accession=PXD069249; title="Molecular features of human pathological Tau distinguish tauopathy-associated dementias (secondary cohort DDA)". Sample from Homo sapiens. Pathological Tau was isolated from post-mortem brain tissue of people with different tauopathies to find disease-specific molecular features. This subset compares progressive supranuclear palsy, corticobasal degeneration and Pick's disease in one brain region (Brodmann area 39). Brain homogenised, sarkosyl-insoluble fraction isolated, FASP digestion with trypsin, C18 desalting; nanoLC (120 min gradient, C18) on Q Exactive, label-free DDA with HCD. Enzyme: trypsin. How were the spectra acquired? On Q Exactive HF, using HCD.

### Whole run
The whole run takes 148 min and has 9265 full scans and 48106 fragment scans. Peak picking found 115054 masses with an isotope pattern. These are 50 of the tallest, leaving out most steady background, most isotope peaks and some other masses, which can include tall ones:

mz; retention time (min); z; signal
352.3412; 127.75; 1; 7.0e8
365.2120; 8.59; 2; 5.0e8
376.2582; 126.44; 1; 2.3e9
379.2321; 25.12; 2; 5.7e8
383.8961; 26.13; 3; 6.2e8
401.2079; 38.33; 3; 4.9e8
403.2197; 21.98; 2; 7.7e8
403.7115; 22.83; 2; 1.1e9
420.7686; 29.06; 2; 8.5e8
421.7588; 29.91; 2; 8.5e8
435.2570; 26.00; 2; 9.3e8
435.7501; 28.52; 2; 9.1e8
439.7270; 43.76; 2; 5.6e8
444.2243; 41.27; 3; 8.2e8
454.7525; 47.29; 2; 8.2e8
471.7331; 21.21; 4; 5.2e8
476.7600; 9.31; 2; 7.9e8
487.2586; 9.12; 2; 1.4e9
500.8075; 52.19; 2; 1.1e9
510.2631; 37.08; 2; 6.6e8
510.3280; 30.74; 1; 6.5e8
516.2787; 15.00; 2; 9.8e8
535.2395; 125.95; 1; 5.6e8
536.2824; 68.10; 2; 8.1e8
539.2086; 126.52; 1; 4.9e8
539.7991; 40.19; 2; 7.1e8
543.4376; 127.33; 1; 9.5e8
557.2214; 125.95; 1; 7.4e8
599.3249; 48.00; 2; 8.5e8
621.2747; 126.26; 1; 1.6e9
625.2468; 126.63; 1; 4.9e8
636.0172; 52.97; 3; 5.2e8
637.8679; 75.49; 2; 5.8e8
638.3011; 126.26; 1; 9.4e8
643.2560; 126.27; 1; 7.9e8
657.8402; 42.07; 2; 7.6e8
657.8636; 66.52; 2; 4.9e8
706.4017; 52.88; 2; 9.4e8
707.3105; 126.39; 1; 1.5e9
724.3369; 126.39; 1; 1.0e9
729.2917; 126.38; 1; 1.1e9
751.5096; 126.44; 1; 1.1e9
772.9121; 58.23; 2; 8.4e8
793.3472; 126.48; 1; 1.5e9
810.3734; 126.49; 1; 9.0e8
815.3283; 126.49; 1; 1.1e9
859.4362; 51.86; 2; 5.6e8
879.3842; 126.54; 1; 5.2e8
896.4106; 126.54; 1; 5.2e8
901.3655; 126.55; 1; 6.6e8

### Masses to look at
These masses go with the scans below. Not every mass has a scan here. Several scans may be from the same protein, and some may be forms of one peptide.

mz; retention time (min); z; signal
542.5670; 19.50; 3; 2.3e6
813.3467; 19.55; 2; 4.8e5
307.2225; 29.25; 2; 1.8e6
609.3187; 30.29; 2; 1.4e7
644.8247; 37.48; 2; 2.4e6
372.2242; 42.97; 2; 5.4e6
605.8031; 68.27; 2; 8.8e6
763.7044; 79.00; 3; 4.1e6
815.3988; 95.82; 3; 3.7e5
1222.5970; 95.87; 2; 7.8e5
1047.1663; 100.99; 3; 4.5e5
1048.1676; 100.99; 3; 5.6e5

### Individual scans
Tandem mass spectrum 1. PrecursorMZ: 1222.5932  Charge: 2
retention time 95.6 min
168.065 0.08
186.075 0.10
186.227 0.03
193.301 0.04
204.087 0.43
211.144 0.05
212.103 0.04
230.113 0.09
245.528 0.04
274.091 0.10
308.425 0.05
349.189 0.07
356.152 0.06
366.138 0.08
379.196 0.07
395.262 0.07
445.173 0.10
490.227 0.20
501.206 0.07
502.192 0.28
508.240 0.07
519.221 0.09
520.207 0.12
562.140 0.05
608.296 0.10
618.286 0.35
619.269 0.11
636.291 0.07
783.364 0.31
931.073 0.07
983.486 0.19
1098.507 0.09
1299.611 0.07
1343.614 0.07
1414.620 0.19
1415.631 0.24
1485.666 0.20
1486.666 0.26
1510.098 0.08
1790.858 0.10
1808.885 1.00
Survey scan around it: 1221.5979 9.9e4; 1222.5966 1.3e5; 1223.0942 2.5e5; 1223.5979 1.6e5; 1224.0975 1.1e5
Interpreted peaks: 1808.885 = y17, 618.286 = b6-H2O, 783.364 = y7, 1486.666 = y14 13C, 1415.631 = y13 13C, 1485.666 = y14, 983.486 = y9, 1414.620 = y13, 520.207 = b5-NH3, 619.269 = b6-NH3, 1790.858 = y17-H2O, 230.113 = b2, 1098.507 = y10, 519.221 = b5-H2O, 636.291 = b6, 1343.614 = y12, 349.189 = y3, 395.262 = internal PIIA, 211.144 = internal PI, 212.103 = b2-H2O
Match: QTYSGVPIIAANMDTVGTFEMAK, 0.90
From: GMP reductase 2 (GMPR2, Q9P2T1)

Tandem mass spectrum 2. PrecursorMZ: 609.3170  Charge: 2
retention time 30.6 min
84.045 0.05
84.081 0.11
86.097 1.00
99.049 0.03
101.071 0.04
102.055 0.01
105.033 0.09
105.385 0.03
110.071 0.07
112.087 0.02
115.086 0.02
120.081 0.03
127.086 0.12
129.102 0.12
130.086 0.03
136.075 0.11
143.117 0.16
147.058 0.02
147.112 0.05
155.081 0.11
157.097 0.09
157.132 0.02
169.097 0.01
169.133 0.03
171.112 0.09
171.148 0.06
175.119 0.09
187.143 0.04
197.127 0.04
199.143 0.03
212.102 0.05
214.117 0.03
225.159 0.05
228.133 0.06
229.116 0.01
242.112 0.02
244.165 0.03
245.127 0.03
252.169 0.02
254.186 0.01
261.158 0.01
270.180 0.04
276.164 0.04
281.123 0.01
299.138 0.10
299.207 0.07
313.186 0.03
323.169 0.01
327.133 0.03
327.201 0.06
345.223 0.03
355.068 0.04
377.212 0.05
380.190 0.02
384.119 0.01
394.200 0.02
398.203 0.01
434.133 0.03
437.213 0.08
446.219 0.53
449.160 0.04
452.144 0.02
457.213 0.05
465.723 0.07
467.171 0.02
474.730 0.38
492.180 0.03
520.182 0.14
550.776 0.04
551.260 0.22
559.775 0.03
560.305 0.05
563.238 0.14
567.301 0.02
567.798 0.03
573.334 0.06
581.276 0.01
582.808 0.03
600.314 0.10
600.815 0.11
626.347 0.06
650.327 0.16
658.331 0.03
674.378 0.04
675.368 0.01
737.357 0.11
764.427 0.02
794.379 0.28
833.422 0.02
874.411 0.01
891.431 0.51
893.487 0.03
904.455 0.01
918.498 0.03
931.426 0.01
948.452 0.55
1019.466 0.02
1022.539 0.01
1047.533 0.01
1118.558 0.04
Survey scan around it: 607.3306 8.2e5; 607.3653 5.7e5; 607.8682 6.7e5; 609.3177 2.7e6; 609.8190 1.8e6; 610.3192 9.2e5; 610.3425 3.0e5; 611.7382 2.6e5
Interpreted peaks: 86.097 = immonium L/I, 948.452 = y9, 446.219 = y8^2+, 891.431 = y8, 474.730 = y9^2+, 794.379 = y7, 551.260 = y4, 143.117 = internal GI-CO, 650.327 = y5, 129.102 = a2, 127.086 = internal GP-CO, 737.357 = y6, 600.815 = precursor-H2O^2+ 13C, 155.081 = internal GP, 600.314 = precursor-H2O^2+, 175.119 = y1, 157.097 = b2, 171.112 = internal GI, 437.213 = y8-H2O^2+, 299.207 = a4, 465.723 = y9-H2O^2+, 327.201 = b4, 228.133 = internal GIG, 377.212 = y3, 212.102 = internal GPG, 276.164 = y2, 1118.558 = y11, 270.180 = b3, 550.776 = y11-H2O^2+, 252.169 = b3-H2O, 242.112 = internal PGS, 112.087 = immonium R-NH3, 931.426 = y9-NH3, 874.411 = y8-NH3
Match: VGIGPGSVC[Propionamide]TTR, 0.99
From: GMP reductase 2 (GMPR2, Q9P2T1)

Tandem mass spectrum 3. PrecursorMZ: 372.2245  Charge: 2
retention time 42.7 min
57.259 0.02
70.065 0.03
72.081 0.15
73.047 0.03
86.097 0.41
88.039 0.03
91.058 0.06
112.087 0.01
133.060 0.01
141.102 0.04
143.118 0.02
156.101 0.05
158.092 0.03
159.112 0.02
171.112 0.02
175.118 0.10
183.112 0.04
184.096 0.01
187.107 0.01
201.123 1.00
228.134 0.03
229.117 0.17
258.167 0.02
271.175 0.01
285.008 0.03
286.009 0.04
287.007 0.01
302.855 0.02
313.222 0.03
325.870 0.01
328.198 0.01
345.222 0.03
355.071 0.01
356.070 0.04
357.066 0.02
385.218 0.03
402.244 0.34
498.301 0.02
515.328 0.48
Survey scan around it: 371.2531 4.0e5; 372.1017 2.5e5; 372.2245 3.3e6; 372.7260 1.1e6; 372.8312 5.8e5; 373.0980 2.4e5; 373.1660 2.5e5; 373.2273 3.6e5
Interpreted peaks: 201.123 = a2, 515.328 = y5, 86.097 = immonium L/I, 402.244 = y4, 229.117 = b2, 175.118 = y1, 345.222 = y3, 385.218 = y4-NH3, 158.092 = y1-NH3, 228.134 = internal LGG, 88.039 = a1, 498.301 = y5-NH3, 171.112 = internal LG, 143.118 = internal LG-CO, 258.167 = y5^2+, 271.175 = y2-NH3, 112.087 = immonium R-NH3, 328.198 = y3-NH3
Match: DILGGIR, 0.65; DILGGLR, 0.30
The I/L forms fit the peaks equally well.
From: GMP reductase 2 (GMPR2, Q9P2T1) (or a close relative)

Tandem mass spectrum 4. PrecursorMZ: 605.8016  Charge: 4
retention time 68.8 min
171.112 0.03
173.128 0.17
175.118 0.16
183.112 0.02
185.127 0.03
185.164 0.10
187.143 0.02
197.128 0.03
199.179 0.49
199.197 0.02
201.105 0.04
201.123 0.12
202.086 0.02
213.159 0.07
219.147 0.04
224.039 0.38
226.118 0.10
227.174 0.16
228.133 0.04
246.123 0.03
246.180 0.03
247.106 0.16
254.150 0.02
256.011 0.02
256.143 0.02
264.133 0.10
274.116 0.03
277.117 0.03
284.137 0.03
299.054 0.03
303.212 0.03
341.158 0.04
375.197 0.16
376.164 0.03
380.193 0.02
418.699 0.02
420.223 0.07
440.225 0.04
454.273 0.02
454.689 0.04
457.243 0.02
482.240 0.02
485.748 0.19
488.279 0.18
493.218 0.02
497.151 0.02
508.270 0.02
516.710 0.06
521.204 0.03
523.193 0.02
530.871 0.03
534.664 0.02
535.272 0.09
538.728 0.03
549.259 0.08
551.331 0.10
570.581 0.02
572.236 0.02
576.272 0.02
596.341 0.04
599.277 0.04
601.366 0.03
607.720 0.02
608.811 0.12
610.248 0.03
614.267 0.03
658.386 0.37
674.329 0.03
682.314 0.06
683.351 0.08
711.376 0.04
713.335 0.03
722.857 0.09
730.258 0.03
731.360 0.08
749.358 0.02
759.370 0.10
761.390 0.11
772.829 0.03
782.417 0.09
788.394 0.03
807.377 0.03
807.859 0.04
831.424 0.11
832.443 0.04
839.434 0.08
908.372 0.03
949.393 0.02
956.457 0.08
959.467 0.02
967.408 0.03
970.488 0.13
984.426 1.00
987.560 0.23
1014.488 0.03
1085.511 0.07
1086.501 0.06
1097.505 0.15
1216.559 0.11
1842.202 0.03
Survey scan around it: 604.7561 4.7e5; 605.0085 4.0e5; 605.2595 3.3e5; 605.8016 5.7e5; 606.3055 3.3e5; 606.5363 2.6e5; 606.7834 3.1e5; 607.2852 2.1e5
Interpreted peaks: 1216.559 = y11, 831.424 = b8, 722.857 = b14-NH3^2+, 782.417 = y8, 956.457 = y9, 731.360 = b14^2+, 1085.511 = y10, 711.376 = y7, 596.341 = y6, 454.273 = y4
Match: KTGVGYPQLSAVMEC[Propionamide]ADAAHGLK as its M+3 isotope, 0.35; KTGVGYPQ[Deamidated]LSAVMEC[Propionamide]ADAAHGLK as its M+2 isotope, 0.10
A deamidated peptide is hard to tell from a heavier isotope of the unmodified one.
From: GMP reductase 2 (GMPR2, Q9P2T1), if the peptide is right

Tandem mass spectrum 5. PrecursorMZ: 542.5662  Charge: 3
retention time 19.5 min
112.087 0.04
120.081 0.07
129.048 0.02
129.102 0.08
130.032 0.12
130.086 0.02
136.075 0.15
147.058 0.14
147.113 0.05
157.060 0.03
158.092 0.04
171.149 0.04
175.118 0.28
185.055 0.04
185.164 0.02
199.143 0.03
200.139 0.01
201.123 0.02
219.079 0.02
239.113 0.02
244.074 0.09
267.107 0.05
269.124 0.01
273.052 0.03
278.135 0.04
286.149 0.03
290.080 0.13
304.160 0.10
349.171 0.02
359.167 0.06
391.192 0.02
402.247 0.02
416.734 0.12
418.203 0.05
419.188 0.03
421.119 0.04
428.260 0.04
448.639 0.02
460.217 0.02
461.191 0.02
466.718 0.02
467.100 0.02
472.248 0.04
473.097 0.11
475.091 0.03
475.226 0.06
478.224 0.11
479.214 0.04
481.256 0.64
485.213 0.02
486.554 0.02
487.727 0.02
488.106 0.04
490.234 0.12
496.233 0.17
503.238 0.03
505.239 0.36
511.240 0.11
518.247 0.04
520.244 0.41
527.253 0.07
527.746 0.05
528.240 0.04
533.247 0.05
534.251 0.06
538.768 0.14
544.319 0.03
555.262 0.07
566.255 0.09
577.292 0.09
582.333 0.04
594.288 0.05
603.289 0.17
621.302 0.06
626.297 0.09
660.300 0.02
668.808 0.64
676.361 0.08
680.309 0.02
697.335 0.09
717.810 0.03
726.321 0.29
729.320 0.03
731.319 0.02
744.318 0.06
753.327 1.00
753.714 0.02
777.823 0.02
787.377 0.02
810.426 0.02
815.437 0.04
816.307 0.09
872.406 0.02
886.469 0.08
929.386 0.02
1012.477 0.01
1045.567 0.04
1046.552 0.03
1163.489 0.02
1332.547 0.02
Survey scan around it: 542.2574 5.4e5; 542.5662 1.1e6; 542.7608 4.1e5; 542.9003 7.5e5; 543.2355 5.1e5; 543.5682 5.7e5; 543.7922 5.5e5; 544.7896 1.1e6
Interpreted peaks: 481.256 = y8^2+, 668.808 = y11^2+, 726.321 = y12^2+, 175.118 = y1, 603.289 = y10^2+, 147.058 = a1, 538.768 = y9^2+, 290.080 = b2, 416.734 = y7^2+, 478.224 = y4, 304.160 = y2, 577.292 = y5, 676.361 = y6, 594.288 = y10-H2O^2+, 815.437 = y7-NH3, 112.087 = immonium R-NH3, 421.119 = b3, 158.092 = y1-NH3, 472.248 = y8-H2O^2+, 717.810 = y12-NH3^2+, 286.149 = y2-H2O, 460.217 = y4-H2O, 660.300 = y11-NH3^2+, 391.192 = y3
Match: C[Propionamide]DMEDERVVSSER, 0.99
From: Ras-related protein Rab-3A (RAB3A, P20336)

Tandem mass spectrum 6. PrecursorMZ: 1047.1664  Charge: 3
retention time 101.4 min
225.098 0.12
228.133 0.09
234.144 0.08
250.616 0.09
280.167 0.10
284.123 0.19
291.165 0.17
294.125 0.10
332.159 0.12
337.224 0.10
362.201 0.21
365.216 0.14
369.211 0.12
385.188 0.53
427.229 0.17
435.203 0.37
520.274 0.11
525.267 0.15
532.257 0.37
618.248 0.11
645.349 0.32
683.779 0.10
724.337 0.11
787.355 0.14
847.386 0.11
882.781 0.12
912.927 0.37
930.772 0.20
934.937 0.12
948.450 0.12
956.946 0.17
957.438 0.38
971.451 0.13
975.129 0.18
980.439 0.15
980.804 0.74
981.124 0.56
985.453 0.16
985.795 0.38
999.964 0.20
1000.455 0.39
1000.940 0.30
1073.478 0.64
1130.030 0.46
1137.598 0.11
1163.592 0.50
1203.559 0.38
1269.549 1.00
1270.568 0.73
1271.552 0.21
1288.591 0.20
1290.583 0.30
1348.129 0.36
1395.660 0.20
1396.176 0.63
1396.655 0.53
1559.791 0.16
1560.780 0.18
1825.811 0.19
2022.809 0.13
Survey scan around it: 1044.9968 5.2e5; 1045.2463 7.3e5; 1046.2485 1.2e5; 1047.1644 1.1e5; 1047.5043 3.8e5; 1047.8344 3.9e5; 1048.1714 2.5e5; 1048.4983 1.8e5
Interpreted peaks: 1269.549 = y11, 1073.478 = y19^2+, 385.188 = internal PLC[Propionamide], 1130.030 = y20^2+, 1203.559 = y21^2+, 912.927 = y16^2+, 532.257 = internal PLC[Propionamide]F, 435.203 = internal LC[Propionamide]F, 1290.583 = y22^2+, 362.201 = y4, 930.772 = y24^3+, 1395.660 = y24^2+, 999.964 = y18^2+, 291.165 = y3, 525.267 = y5, 787.355 = y7, 332.159 = b3-H2O, 234.144 = y2
Match: VSYPLC[Propionamide]FIFSSPVGC[Propionamide]KPEQQMMYAGSK, 0.99
From: Glia maturation factor beta (GMFB, P60983) (or a close relative)

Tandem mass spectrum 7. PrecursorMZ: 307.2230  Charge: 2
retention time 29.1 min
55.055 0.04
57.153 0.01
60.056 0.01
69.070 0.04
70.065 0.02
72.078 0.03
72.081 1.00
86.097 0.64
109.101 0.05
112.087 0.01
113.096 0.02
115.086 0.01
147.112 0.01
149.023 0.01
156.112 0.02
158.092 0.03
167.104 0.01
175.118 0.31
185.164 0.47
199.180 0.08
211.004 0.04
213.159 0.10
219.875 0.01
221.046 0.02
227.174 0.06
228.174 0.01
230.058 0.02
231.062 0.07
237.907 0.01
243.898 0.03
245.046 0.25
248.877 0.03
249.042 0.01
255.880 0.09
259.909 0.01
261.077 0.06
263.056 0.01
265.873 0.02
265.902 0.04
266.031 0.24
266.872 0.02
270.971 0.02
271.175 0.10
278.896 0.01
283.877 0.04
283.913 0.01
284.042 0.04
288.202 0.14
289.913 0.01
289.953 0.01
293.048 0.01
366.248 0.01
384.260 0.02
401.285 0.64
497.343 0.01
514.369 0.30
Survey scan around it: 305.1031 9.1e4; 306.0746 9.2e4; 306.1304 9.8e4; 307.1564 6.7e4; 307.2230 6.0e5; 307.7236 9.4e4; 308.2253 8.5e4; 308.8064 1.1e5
Interpreted peaks: no ion series assigned
Match: none found

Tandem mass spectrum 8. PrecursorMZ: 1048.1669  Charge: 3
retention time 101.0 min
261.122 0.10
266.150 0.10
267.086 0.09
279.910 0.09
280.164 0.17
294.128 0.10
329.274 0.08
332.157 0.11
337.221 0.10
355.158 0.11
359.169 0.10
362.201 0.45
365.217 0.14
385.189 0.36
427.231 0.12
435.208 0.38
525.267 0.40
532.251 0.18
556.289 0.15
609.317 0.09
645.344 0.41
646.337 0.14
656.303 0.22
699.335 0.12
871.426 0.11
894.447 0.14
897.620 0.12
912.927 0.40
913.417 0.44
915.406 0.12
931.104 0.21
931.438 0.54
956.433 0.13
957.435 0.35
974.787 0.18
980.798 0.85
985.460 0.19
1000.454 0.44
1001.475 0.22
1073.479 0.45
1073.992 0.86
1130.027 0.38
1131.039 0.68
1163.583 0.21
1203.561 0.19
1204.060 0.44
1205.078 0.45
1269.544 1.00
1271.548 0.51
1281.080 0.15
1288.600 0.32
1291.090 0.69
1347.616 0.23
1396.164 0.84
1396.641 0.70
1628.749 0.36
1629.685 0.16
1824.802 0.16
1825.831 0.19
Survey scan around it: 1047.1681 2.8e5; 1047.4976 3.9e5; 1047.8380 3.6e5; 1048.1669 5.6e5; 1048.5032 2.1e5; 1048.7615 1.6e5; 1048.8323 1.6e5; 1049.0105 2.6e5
Interpreted peaks: 1269.544 = y11, 1073.479 = y19^2+, 362.201 = y4, 1204.060 = y21^2+ 13C, 912.927 = y16^2+, 525.267 = y5, 1130.027 = y20^2+, 1628.749 = y14, 385.189 = internal PLC[Propionamide], 656.303 = y6, 1203.561 = y21^2+, 1824.802 = y16, 556.289 = internal PVGC[Propionamide]K, 956.433 = y17^2+, 915.406 = y8, 699.335 = y12^2+, 355.158 = internal PEQ, 332.157 = b3-H2O
Match: VSYPLC[Propionamide]FIFSSPVGC[Propionamide]KPEQQMMYAGSK as its M+3 isotope, 0.90
From: Glia maturation factor beta (GMFB, P60983) (or a close relative)

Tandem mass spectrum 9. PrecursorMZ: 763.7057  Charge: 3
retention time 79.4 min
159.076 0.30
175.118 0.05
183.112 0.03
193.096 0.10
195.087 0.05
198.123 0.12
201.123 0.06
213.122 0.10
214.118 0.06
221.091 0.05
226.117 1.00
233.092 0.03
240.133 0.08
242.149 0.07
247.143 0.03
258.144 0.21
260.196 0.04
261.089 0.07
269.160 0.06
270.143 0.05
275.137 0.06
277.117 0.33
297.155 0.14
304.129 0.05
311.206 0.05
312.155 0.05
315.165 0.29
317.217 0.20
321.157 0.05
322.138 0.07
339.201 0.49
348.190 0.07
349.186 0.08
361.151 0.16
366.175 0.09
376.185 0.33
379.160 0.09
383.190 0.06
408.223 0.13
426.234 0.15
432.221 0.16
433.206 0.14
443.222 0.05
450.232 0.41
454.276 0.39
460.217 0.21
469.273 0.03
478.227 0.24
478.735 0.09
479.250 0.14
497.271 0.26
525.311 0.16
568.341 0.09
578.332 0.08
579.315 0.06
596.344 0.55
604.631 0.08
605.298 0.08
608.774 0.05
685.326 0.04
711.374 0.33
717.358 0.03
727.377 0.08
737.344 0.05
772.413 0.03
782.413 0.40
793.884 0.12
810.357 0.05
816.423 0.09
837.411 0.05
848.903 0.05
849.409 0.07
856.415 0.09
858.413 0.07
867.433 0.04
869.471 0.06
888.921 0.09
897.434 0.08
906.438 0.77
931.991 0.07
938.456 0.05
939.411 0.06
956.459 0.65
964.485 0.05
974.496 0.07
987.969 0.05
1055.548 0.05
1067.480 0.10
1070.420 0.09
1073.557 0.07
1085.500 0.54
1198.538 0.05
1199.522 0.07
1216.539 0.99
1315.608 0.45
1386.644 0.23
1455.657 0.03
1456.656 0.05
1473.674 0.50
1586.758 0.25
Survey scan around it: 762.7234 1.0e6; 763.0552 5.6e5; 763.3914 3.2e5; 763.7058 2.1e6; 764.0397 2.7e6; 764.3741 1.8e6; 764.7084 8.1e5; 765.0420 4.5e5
Interpreted peaks: 226.117 = internal PQ, 1216.539 = y11, 906.438 = y17^2+, 956.459 = y9, 596.344 = y6, 1085.500 = y10, 1473.674 = y14, 339.201 = internal PQL, 1315.608 = y12, 450.232 = a5, 782.413 = y8, 454.276 = y4, 711.374 = y7, 159.076 = b2, 315.165 = b4, 497.271 = internal PQLSA, 1586.758 = y15, 478.227 = b5, 1386.644 = y13, 258.144 = b3, 460.217 = b5-H2O, 317.217 = y3, 525.311 = y5, 426.234 = internal PQLS, 297.155 = b4-H2O, 793.884 = y15^2+, 198.123 = internal PQ-CO, 193.096 = internal GY-CO, 1067.480 = y10-H2O, 478.735 = y9^2+, 816.423 = b8, 240.133 = b3-H2O, 897.434 = y17-H2O^2+, 242.149 = internal QL, 974.496 = b10, 1199.522 = y11-NH3, 849.409 = y16-H2O^2+ 13C, 1073.557 = b11, 261.089 = internal ME, 214.118 = internal GVG, 201.123 = internal LS, 1456.656 = y14-NH3, 987.969 = y18^2+, 938.456 = y9-H2O, 848.903 = y16-H2O^2+, 1198.538 = y11-H2O, 221.091 = internal GY, 195.087 = internal HG, 608.774 = y11^2+, 1055.548 = b11-H2O, 737.344 = y14^2+, 260.196 = y2, 685.326 = b7-H2O, 183.112 = internal LS-H2O, 1455.657 = y14-H2O, 233.092 = internal ME-CO
Match: TGVGYPQLSAVMEC[Propionamide]ADAAHGLK, 0.99
From: GMP reductase 2 (GMPR2, Q9P2T1)

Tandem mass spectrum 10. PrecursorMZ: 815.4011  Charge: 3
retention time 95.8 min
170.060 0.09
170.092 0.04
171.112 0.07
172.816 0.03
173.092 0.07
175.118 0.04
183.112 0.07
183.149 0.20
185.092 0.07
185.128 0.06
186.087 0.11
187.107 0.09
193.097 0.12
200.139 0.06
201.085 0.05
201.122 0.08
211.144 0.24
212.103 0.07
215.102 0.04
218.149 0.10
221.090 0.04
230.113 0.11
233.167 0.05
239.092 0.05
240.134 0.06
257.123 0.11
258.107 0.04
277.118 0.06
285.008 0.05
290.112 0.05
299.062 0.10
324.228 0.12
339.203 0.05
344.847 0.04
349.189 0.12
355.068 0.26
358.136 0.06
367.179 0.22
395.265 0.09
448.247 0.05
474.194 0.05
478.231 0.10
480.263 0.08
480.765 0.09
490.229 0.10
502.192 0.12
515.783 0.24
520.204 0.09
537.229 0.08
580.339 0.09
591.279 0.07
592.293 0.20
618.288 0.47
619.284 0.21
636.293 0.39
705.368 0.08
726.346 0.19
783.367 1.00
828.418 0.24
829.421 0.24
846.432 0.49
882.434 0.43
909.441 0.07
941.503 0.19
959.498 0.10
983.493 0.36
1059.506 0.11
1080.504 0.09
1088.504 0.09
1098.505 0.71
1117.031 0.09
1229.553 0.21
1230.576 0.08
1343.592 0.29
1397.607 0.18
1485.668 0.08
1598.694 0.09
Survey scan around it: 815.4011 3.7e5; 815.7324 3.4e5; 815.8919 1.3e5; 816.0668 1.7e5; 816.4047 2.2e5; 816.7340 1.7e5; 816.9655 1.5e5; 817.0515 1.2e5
The same neutral mass as scan 1, at another charge and at about the same time. Recurring here: scan 1's b2, b6, y3, y7, y10, y12 and y14.
Interpreted peaks: 783.367 = y7, 1098.505 = y10, 846.432 = b8, 618.288 = b6-H2O, 882.434 = y8, 636.293 = b6, 1343.592 = y12, 829.421 = b8-H2O 13C, 828.418 = b8-H2O, 211.144 = internal PI, 1229.553 = y11, 183.149 = internal PI-CO, 941.503 = b9-H2O, 726.346 = y6, 1397.607 = y13-NH3, 324.228 = internal PII, 349.189 = y3, 186.087 = internal AN, 257.123 = internal AAN, 230.113 = b2, 218.149 = y2, 478.231 = y4, 395.265 = internal PIIA, 1080.504 = y10-H2O, 520.204 = b5-NH3, 580.339 = internal PIIAAN, 537.229 = b5, 201.122 = y2-NH3, 1485.668 = y14, 212.103 = b2-H2O, 200.139 = y2-H2O, 185.128 = internal IA, 277.118 = internal FE
Match: QTYSGVPIIAANMDTVGTFEMAK, 0.99
From: GMP reductase 2 (GMPR2, Q9P2T1)

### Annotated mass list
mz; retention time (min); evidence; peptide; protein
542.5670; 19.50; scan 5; C[Propionamide]DMEDERVVSSER; RAB3A
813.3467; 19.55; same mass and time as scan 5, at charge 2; C[Propionamide]DMEDERVVSSER; RAB3A
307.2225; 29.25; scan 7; unknown; -
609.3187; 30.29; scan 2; VGIGPGSVC[Propionamide]TTR; GMPR2
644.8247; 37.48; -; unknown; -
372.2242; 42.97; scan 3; DILGGIR (I or L uncertain); GMPR2 (or a close relative)
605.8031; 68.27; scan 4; KTGVGYPQLSAVMEC[Propionamide]ADAAHGLK as its M+3 isotope (only a guess); GMPR2, if the peptide is right
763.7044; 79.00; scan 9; TGVGYPQLSAVMEC[Propionamide]ADAAHGLK; GMPR2
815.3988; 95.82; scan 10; QTYSGVPIIAANMDTVGTFEMAK; GMPR2
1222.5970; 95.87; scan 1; QTYSGVPIIAANMDTVGTFEMAK; GMPR2
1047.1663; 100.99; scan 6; VSYPLC[Propionamide]FIFSSPVGC[Propionamide]KPEQQMMYAGSK; GMFB (or a close relative)
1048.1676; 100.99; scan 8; VSYPLC[Propionamide]FIFSSPVGC[Propionamide]KPEQQMMYAGSK as its M+3 isotope; GMFB (or a close relative)

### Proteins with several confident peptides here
- Scans 1, 2, 3, 9 and 10: 4 peptides of GMP reductase 2 (GMPR2, Q9P2T1). These scans cover residues 43-65, 178-189, 192-213 and 307-313 of its 348 residues. 1 of the peptides could also come from a close relative. Scan 4 may belong here too.